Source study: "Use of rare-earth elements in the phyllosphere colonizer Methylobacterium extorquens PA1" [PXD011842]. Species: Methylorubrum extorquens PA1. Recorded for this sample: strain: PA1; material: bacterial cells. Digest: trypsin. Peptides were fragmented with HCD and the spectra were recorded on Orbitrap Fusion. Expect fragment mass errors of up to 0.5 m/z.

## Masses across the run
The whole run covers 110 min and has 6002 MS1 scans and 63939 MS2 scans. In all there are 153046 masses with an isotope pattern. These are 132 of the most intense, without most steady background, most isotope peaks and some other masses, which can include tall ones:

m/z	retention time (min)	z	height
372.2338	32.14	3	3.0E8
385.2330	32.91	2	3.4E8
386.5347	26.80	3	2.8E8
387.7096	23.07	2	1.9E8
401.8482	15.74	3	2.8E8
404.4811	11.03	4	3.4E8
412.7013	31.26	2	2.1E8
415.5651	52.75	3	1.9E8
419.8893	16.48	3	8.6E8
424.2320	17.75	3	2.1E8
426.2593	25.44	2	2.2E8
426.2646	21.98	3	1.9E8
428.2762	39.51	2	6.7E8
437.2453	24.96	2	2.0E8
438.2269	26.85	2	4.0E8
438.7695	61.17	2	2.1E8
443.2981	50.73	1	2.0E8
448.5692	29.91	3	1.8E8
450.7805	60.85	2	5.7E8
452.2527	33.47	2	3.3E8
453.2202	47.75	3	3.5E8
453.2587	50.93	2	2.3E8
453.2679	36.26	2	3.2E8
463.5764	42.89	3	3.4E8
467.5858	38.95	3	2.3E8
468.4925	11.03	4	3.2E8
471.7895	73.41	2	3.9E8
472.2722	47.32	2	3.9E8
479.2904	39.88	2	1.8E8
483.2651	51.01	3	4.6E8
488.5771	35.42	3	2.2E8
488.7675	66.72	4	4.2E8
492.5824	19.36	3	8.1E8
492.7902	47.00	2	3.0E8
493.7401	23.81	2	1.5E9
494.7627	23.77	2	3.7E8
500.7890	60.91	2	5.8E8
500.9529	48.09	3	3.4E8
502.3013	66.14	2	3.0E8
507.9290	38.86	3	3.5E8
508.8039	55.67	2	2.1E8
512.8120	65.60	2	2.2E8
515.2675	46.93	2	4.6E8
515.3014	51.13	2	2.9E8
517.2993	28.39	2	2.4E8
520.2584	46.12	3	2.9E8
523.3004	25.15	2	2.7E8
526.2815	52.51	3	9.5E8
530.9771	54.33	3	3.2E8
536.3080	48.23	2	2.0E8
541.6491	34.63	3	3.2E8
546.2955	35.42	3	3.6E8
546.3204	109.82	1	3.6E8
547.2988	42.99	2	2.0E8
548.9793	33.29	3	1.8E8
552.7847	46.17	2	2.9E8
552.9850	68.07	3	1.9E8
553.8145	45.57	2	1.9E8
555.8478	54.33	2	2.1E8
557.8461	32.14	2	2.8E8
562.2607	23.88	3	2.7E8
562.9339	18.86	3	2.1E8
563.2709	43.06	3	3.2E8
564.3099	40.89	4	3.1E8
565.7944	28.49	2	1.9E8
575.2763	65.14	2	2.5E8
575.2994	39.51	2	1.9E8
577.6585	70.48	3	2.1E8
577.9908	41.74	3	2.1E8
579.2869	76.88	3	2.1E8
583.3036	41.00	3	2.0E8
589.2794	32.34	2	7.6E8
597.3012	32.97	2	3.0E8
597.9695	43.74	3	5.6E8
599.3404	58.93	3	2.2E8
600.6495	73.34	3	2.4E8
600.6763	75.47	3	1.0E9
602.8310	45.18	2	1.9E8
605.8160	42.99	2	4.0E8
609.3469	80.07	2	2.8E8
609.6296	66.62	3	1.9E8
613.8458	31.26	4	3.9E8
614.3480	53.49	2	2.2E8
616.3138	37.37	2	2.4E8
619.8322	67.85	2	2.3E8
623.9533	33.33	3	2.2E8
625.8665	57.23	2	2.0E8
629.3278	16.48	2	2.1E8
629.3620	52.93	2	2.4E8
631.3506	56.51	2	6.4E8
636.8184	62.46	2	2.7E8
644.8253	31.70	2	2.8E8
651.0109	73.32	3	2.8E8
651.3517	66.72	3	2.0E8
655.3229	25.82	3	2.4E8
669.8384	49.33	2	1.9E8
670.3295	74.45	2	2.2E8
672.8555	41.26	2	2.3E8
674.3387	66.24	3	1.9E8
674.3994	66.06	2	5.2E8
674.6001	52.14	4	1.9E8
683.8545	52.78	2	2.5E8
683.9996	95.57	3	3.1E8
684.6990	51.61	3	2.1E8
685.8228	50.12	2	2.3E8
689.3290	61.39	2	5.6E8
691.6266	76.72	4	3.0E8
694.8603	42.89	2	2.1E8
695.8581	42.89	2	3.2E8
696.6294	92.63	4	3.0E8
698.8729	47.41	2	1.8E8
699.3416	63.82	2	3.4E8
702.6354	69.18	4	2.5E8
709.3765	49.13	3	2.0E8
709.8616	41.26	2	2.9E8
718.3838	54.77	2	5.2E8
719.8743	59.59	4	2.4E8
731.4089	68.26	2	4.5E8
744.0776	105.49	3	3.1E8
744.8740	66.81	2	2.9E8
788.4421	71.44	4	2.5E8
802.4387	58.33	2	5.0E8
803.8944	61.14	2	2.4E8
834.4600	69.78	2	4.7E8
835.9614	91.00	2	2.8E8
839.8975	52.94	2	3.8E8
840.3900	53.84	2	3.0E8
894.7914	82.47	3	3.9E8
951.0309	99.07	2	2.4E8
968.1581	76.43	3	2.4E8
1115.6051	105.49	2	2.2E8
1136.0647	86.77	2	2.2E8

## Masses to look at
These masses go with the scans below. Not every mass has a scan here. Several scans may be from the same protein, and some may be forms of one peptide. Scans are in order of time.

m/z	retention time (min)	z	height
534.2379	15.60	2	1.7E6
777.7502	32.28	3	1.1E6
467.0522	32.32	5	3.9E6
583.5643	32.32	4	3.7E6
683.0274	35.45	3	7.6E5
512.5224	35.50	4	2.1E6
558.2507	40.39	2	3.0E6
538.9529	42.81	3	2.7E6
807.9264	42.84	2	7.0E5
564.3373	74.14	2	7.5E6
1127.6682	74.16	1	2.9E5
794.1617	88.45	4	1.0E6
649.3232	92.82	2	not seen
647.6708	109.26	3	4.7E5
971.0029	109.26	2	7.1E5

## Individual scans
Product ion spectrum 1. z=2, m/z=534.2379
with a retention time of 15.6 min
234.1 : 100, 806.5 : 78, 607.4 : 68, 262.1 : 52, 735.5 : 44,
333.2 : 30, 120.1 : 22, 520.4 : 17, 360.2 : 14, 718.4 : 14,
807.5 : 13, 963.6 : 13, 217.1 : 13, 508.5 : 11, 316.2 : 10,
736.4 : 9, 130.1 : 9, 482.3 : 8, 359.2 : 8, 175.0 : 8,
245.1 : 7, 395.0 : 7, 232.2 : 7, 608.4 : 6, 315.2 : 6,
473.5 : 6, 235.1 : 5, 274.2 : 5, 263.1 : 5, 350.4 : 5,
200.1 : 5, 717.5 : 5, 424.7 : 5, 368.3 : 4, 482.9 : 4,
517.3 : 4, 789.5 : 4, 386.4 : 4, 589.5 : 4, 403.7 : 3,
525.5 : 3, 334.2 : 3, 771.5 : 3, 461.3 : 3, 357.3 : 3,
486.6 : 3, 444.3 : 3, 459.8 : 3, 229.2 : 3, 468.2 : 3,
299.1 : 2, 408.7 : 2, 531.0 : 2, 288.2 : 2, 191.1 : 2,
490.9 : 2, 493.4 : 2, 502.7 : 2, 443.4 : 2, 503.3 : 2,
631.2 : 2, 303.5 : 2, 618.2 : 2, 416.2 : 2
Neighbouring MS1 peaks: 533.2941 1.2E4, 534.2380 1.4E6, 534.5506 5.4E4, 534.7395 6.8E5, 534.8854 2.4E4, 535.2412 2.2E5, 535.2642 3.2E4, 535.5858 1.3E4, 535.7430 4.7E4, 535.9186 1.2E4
What each peak is:
y(1): 175.0
y(2): 232.2
y(4): 360.2
y(5): 520.4
y(6): 607.4
y(7): 735.5
y(8): 806.5
b(2): 262.1
b(3): 333.2
b(4): 461.3
y(5)-NH3: 503.3
y(7)-NH3: 718.4
b(2)-NH3: 245.1
b(3)-H2O: 315.2
b(3)-NH3: 316.2
b(4)-NH3: 444.3
a(2): 234.1
Imm-F: 120.1
y(6) isotope: 608.4
y(7) isotope: 736.4
y(8) isotope: 807.5
Match: NFAQSC(+57.02)GAGR
Estimated confidence: confident, 99%
Other possibilities: nothing close
Protein: SMI1/KNR4 family protein (KEC54_18285, A0A1P8QS11, Methylorubrum extorquens)

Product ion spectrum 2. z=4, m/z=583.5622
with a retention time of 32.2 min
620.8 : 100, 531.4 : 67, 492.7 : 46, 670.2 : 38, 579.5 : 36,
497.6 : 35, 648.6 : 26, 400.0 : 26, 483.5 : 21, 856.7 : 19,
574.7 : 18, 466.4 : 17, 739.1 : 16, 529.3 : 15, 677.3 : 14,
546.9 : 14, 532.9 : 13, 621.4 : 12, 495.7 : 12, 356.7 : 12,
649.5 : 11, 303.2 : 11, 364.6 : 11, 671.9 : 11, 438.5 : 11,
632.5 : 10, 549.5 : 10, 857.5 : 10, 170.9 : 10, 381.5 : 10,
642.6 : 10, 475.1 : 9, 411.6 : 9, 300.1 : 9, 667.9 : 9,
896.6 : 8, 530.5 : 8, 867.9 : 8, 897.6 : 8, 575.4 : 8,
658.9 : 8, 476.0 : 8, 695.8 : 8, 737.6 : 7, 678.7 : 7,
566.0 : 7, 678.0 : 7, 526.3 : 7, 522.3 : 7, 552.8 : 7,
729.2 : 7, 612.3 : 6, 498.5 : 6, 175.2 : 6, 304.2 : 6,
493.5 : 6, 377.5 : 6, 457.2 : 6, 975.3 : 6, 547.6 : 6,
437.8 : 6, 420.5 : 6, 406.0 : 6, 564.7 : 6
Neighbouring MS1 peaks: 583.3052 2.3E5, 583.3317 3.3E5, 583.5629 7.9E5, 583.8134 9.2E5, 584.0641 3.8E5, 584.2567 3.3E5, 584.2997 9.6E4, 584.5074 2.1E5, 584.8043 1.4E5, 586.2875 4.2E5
What each peak is:
y(1): 175.2
y(2): 303.2
y(5): 642.6
y(6)^2: 400.0
y(9)^2: 549.5
y(11)^2: 620.8
y(12)^2: 670.2
b(7)^2: 364.6
b(9)^2: 497.6
b(10)^2: 546.9
y(13)^3 or y(8)^2: 492.7
b(19)^3 or y(18)-H2O^3: 677.3
p-H2O^4: 579.5
Match: AGRLENSQHVAAIADRPLEQR
Estimated confidence: confident, 99%
Other possibilities: nothing close
Protein: Tellurite resistance protein TerB (BK022_23580, A0A1S1P0Y4, Methylorubrum extorquens)

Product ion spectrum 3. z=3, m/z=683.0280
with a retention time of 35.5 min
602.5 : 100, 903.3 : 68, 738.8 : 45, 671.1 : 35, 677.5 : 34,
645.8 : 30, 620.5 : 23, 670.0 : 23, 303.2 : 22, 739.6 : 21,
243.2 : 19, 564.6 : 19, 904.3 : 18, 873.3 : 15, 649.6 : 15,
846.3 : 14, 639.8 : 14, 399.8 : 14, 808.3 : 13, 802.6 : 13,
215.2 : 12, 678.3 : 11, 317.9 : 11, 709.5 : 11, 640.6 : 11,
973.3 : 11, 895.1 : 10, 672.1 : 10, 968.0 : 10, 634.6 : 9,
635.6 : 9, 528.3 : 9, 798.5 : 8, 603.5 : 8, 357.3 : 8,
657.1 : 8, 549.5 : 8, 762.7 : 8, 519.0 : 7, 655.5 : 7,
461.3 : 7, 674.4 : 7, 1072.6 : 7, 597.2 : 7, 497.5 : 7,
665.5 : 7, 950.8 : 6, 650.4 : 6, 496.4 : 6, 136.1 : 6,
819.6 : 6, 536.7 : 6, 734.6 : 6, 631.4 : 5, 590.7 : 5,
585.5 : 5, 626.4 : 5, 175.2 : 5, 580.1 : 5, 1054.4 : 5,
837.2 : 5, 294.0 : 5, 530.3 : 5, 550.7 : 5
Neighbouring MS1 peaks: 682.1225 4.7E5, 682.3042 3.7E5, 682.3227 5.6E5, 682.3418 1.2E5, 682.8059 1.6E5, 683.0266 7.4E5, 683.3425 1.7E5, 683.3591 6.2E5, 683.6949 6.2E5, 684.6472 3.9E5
Compared with scan 2, this peptide measures about 284.16 Da lighter. The peaks in common include scan 2's y(1), y(2), y(6)^2, y(9)^2, y(11)^2 and y(12)^2.
What each peak is:
y(1): 175.2
y(2): 303.2
y(6): 798.5
y(6)^2: 399.8
y(9)^2: 549.5
y(11)^2: 620.5
y(12)^2: 670.0
y(13)^2: 738.8
y(14)^2: 802.6
y(15)^2: 846.3
y(15)^3: 564.6
y(16)^2: 903.3
y(16)^3: 602.5
y(17)^3: 645.8
b(2): 243.2
b(3): 357.3
b(6): 709.5
b(16)^2: 873.3
y(4)-NH3: 528.3
a(2): 215.2
b(7) or b(15)^2: 808.3
Match: LENSQHVAAIADRPLEQR
Estimated confidence: confident, 99%
Other possibilities: nothing close
Protein: Tellurite resistance protein TerB (BK022_23580, A0A1S1P0Y4, Methylorubrum extorquens)

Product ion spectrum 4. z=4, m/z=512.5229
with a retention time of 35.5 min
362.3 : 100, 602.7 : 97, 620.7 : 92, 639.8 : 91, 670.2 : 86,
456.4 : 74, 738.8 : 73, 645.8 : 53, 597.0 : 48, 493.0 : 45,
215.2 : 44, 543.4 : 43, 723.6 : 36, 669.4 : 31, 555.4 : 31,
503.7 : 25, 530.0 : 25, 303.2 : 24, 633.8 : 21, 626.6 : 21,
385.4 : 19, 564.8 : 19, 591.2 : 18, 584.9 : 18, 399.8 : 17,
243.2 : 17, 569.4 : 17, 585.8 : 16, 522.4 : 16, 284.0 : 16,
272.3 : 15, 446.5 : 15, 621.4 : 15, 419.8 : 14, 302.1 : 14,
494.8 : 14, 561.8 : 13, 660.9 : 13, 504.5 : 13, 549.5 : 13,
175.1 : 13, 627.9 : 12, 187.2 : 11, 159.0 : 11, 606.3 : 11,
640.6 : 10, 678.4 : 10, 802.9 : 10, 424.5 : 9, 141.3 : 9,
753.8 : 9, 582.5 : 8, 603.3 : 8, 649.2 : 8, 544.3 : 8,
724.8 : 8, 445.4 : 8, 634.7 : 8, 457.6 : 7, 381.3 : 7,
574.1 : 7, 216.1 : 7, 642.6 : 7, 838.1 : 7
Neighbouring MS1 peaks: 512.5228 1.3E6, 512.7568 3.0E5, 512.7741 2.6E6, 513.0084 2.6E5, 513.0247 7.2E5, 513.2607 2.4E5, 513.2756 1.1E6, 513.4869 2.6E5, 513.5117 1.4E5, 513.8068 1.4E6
Same neutral mass as scan 3, at another charge and at about the same time. Shared peaks include scan 3's y(1), y(2), y(6)^2, y(9)^2, y(11)^2, y(12)^2, y(13)^2 and y(16)^3.
What each peak is:
y(1): 175.1
y(2): 303.2
y(5): 642.6
y(6)^2: 399.8
y(9)^2: 549.5
y(10)^2: 584.9
y(11)^2: 620.7
y(12)^2: 670.2
y(13)^2: 738.8
y(16)^3: 602.7
b(2): 243.2
a(2): 215.2
y(13)^3 or y(8)^2: 493.0
Match: LENSQHVAAIADRPLEQR
Estimated confidence: confident, 99%
Other possibilities: nothing close
Protein: Tellurite resistance protein TerB (BK022_23580, A0A1S1P0Y4, Methylorubrum extorquens)

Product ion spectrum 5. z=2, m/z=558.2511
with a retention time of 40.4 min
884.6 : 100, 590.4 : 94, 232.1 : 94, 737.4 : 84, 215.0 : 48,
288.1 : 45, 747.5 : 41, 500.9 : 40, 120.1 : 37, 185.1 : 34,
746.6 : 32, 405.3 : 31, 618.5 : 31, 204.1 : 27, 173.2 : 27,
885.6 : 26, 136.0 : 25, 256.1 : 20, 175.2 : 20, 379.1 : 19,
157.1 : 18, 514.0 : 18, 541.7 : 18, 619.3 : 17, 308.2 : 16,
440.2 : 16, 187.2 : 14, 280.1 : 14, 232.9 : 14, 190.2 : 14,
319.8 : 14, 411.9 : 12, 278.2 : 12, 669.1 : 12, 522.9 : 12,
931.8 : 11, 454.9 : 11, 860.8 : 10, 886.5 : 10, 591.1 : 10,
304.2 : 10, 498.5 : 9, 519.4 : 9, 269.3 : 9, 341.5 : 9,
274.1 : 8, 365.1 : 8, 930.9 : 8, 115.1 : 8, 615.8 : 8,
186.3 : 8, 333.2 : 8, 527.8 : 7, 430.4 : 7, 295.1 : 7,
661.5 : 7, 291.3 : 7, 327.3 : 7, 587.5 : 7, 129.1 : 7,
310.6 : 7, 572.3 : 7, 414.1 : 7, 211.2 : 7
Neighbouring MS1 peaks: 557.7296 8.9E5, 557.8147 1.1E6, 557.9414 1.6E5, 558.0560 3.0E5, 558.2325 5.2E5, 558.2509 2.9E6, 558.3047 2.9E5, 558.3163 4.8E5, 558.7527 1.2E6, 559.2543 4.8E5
What each peak is:
y(1): 175.2
y(2): 304.2
y(3): 405.3
y(5): 590.4
y(6): 737.4
y(7): 884.6
y(8)^2: 522.9
b(2): 232.1
b(3): 379.1
y(1)-H2O: 157.1
y(5)-H2O: 572.3
a(2): 204.1
Imm-F: 120.1
y(7) isotope: 885.6
Match: AC(+57.02)FFGQTER
Estimated confidence: confident, 99%
Other possibilities: nothing close
Protein: SMI1/KNR4 family protein (KEC54_18285, A0A1P8QS11, Methylorubrum extorquens)

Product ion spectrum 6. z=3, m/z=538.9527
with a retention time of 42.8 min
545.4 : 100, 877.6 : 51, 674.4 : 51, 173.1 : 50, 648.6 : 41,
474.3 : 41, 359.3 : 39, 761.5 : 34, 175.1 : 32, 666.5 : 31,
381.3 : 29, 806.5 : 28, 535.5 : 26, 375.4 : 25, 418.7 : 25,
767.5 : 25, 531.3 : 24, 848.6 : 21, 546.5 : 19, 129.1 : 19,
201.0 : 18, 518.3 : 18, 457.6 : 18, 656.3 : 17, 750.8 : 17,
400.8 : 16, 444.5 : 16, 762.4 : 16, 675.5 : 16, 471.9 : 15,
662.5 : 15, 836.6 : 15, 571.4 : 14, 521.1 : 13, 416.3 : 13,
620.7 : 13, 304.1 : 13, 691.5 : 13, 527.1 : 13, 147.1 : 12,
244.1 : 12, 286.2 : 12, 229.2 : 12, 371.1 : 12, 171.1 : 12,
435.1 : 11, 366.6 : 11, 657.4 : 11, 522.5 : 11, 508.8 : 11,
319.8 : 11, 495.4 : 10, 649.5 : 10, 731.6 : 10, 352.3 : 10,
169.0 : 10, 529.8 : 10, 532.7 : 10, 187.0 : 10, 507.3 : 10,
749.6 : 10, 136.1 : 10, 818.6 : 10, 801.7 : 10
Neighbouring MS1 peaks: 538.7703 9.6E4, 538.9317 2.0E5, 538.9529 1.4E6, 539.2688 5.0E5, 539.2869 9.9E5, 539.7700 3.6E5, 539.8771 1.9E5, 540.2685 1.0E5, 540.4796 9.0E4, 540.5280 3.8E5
What each peak is:
y(1): 175.1
y(3): 359.3
y(4): 474.3
y(5): 545.4
y(6): 674.4
y(7): 761.5
y(8): 848.6
b(6): 666.5
b(7): 767.5
b(11)^2: 571.4
y(2)-NH3: 229.2
b(6)-H2O: 648.6
b(3)-H2O or y(7)^2: 381.3
y(5) isotope: 546.5
b(6)-H2O isotope: 649.5
y(6) isotope: 675.5
y(7) isotope: 762.4
Match: ELRPGLTSSEADLAR
Estimated confidence: confident, 99%
Other possibilities: nothing close
Protein: SMI1/KNR4 family protein (KEC54_18285, A0A1P8QS11, Methylorubrum extorquens)

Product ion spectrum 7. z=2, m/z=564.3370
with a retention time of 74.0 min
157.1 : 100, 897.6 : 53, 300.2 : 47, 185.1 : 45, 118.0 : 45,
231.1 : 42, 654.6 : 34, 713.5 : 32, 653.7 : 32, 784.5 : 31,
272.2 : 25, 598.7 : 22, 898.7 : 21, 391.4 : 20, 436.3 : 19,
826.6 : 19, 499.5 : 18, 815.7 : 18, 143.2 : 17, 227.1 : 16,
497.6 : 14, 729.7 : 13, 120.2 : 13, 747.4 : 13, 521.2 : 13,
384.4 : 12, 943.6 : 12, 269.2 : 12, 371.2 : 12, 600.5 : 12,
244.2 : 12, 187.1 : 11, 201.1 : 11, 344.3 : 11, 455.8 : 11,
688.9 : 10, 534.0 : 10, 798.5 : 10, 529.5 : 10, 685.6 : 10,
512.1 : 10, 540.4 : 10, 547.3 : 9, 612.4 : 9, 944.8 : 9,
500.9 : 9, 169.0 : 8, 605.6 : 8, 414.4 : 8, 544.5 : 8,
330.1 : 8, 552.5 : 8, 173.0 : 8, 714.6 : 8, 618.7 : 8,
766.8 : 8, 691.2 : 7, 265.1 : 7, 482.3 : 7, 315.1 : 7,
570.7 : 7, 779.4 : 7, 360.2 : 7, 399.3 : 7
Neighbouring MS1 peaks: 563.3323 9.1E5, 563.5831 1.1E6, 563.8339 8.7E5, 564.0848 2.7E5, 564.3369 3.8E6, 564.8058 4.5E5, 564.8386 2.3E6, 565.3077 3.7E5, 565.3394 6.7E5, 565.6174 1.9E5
What each peak is:
y(1): 118.0
y(2): 231.1
y(3): 344.3
y(7): 729.7
y(9): 943.6
b(2): 185.1
b(3): 300.2
b(4): 399.3
b(7): 713.5
b(8): 784.5
b(9): 897.6
a(2): 157.1
a(3): 272.2
a(4): 371.2
b(7) isotope: 714.6
b(9) isotope: 898.7
y(9) isotope: 944.8
Match: ALDVDKAALLV
Estimated confidence: confident, 99%
Other possibilities: nothing close
Protein: Tellurite resistance protein TerB (BK022_23580, A0A1S1P0Y4, Methylorubrum extorquens)

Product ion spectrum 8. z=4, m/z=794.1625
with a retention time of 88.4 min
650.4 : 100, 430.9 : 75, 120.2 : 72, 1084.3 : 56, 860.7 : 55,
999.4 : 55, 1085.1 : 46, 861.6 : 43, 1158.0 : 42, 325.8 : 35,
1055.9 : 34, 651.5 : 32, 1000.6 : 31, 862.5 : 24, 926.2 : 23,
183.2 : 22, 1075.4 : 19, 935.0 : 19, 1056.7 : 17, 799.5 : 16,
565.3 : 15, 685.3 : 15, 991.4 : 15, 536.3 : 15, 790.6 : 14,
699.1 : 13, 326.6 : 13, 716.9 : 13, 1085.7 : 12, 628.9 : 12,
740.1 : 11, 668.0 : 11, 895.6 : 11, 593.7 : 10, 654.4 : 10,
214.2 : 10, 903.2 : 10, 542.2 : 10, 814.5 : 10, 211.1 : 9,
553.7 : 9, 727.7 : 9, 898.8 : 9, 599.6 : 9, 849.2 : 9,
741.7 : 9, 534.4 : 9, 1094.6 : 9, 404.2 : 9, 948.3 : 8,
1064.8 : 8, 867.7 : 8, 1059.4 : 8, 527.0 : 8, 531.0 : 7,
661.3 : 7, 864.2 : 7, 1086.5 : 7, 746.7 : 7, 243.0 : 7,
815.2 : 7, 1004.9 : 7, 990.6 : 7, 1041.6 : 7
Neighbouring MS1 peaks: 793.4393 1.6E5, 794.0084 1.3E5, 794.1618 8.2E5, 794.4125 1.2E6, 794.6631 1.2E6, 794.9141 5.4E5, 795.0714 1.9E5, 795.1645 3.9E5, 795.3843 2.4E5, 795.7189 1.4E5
What each peak is:
y(5): 650.4
y(5)^2: 325.8
y(7): 860.7
y(7)^2: 430.9
y(9): 1064.8
y(15)^2: 867.7
y(16)^2: 903.2
b(2): 243.0
b(12)^2: 628.9
b(13)^2: 685.3
b(17)^2: 898.8
b(19)^2: 999.4
b(20)^2: 1055.9
b(21)^2: 1084.3
b(22)^2: 1158.0
Imm-F: 120.2
y(5) isotope: 651.5
Match: ELRPGLTSSEADLARAEAELGFPLPQSYR
Estimated confidence: fairly confident, 90%
Other possibilities: nothing close
Protein: SMI1/KNR4 family protein (KEC54_18285, A0A1P8QS11, Methylorubrum extorquens)

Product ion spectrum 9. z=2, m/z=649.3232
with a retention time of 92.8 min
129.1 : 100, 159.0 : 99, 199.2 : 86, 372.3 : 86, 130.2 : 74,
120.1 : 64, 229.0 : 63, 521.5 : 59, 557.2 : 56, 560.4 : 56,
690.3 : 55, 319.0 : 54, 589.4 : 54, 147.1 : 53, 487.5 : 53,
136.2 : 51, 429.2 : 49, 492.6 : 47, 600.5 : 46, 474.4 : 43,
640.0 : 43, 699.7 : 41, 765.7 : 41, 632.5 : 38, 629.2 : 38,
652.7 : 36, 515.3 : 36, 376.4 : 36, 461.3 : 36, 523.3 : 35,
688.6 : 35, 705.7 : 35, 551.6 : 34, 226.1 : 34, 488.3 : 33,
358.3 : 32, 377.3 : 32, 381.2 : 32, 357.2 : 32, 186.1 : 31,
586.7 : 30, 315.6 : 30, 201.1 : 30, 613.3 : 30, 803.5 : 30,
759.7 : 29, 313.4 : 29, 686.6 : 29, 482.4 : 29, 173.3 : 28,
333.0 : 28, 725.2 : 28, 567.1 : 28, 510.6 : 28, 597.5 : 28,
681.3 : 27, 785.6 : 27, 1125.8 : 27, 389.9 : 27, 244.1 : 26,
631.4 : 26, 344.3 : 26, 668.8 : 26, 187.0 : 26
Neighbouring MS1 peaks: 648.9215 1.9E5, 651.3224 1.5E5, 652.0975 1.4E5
What each peak is:
y(2): 173.3
y(3): 244.1
y(5): 474.4
y(11)^2: 521.5
b(4): 372.3
b(5): 429.2
b(6): 557.2
b(8): 725.2
b(12): 1125.8
y(3)-H2O: 226.1
a(4): 344.3
Match: AANDGKPAVTEAGP
Estimated confidence: confident, 99%
Other possibilities: nothing close
Protein: Two component transcriptional regulator, winged helix family (Mchl_0182, B7L1N4, Methylorubrum extorquens)

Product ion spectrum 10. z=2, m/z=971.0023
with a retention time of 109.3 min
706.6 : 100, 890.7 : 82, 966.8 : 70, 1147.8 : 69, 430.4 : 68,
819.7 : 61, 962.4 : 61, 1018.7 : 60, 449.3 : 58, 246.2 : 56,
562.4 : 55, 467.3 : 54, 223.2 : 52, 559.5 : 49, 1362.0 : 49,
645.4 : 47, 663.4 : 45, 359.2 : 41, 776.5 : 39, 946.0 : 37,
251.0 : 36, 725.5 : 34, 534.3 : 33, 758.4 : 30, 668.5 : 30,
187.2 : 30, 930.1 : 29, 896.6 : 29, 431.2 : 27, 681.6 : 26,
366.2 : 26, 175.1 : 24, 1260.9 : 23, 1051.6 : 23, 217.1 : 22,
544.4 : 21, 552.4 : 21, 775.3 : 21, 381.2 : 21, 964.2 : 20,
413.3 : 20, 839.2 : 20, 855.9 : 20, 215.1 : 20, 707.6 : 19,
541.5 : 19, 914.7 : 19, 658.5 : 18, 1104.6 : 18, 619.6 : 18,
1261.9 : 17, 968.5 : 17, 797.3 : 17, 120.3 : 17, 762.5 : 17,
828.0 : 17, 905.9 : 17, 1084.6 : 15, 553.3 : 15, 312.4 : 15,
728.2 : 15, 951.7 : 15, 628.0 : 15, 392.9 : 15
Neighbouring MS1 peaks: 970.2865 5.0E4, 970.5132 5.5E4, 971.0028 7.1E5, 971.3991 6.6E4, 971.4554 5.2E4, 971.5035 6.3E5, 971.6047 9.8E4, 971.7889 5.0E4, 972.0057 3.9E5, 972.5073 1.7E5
What each peak is:
y(1): 175.1
y(2): 246.2
y(3): 359.2
y(4): 430.4
y(5): 559.5
y(6): 706.6
y(7): 819.7
y(8): 890.7
y(9): 1018.7
y(10): 1147.8
y(11): 1260.9
y(12): 1362.0
b(2): 251.0
b(3): 366.2
b(4): 467.3
b(9): 1051.6
y(4)-NH3: 413.3
y(5)-H2O: 541.5
b(4)-H2O: 449.3
b(5)-H2O: 562.4
b(6)-H2O: 663.4
b(7)-H2O: 776.5
b(10)-H2O: 1104.6
a(2): 223.2
a(5): 552.4
b(6) or y(12)^2: 681.6
p-H2O^2: 962.4
Imm-F: 120.3
y(4) isotope: 431.2
y(6) isotope: 707.6
y(11) isotope: 1261.9
Match: SYDTLTLEQALFEALAR
Estimated confidence: confident, 99%
Other possibilities: nothing close
Protein: Tellurite resistance protein TerB (BK022_23580, A0A1S1P0Y4, Methylorubrum extorquens)

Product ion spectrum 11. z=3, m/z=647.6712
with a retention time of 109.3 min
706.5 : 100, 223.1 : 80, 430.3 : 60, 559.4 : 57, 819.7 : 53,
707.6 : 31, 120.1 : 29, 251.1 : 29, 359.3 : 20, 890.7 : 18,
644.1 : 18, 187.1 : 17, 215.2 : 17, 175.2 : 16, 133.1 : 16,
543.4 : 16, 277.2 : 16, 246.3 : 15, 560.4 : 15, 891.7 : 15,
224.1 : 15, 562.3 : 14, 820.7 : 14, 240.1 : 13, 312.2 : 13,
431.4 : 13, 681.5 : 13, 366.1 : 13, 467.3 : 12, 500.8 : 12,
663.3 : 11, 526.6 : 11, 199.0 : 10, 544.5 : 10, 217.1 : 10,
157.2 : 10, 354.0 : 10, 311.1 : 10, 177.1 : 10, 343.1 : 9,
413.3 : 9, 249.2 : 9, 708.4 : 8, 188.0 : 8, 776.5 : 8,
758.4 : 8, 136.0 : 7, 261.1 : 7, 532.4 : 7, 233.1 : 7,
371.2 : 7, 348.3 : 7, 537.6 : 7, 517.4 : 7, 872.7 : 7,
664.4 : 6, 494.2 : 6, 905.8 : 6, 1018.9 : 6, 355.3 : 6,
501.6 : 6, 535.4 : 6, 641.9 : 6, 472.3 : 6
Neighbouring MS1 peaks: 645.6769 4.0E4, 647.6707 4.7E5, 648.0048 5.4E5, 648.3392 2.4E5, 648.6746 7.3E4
The same neutral mass as scan 10, at another charge and at about the same time. Shared peaks include scan 10's y(1), y(2), y(3), y(4), y(5), y(6), y(7) and y(8).
What each peak is:
y(1): 175.2
y(2): 246.3
y(3): 359.3
y(4): 430.3
y(5): 559.4
y(6): 706.5
y(6)^2: 354.0
y(7): 819.7
y(8): 890.7
b(2): 251.1
b(3): 366.1
b(4): 467.3
b(9)^2: 526.6
y(4)-NH3: 413.3
y(8)-H2O: 872.7
b(3)-H2O: 348.3
b(7)-H2O: 776.5
b(9)-H2O^2: 517.4
a(2): 223.1
b(5)-H2O or b(10)^2: 562.3
y(12)^2 or b(6): 681.5
p-H2O^3: 641.9
Imm-F: 120.1
y(4) isotope: 431.4
y(5) isotope: 560.4
y(6) isotope: 707.6
y(7) isotope: 820.7
Match: SYDTLTLEQALFEALAR
Estimated confidence: confident, 99%
Other possibilities: nothing close
Protein: Tellurite resistance protein TerB (BK022_23580, A0A1S1P0Y4, Methylorubrum extorquens)

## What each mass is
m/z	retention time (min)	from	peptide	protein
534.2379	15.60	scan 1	NFAQSC(+57.02)GAGR	SMI1/KNR4 family protein (A0A1P8QS11)
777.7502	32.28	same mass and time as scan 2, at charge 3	AGRLENSQHVAAIADRPLEQR	Tellurite resistance protein TerB (A0A1S1P0Y4)
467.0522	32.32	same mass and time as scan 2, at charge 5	AGRLENSQHVAAIADRPLEQR	Tellurite resistance protein TerB (A0A1S1P0Y4)
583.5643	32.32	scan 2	AGRLENSQHVAAIADRPLEQR	Tellurite resistance protein TerB (A0A1S1P0Y4)
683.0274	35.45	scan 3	LENSQHVAAIADRPLEQR	Tellurite resistance protein TerB (A0A1S1P0Y4)
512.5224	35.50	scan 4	LENSQHVAAIADRPLEQR	Tellurite resistance protein TerB (A0A1S1P0Y4)
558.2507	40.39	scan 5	AC(+57.02)FFGQTER	SMI1/KNR4 family protein (A0A1P8QS11)
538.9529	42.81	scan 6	ELRPGLTSSEADLAR	SMI1/KNR4 family protein (A0A1P8QS11)
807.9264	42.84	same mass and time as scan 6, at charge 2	ELRPGLTSSEADLAR	SMI1/KNR4 family protein (A0A1P8QS11)
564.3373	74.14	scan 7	ALDVDKAALLV	Tellurite resistance protein TerB (A0A1S1P0Y4)
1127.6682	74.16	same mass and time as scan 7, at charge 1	ALDVDKAALLV	Tellurite resistance protein TerB (A0A1S1P0Y4)
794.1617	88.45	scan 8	ELRPGLTSSEADLARAEAELGFPLPQSYR	SMI1/KNR4 family protein (A0A1P8QS11)
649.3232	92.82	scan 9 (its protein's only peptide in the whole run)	AANDGKPAVTEAGP	Two component transcriptional regulator, winged helix family (B7L1N4) (rests on one peptide)
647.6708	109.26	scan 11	SYDTLTLEQALFEALAR	Tellurite resistance protein TerB (A0A1S1P0Y4)
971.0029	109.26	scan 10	SYDTLTLEQALFEALAR	Tellurite resistance protein TerB (A0A1S1P0Y4)

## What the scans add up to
- Scans 1, 5, 6 and 8: 4 peptides of SMI1/KNR4 family protein (KEC54_18285, A0A1P8QS11, Methylorubrum extorquens). These scans cover residues 8-46 and 107-115 of its 192 residues.
- Scans 2, 3, 4, 7, 10 and 11: 4 peptides of Tellurite resistance protein TerB (BK022_23580, A0A1S1P0Y4, Methylorubrum extorquens). These scans cover residues 63-79, 84-104 and 134-144 of its 144 residues.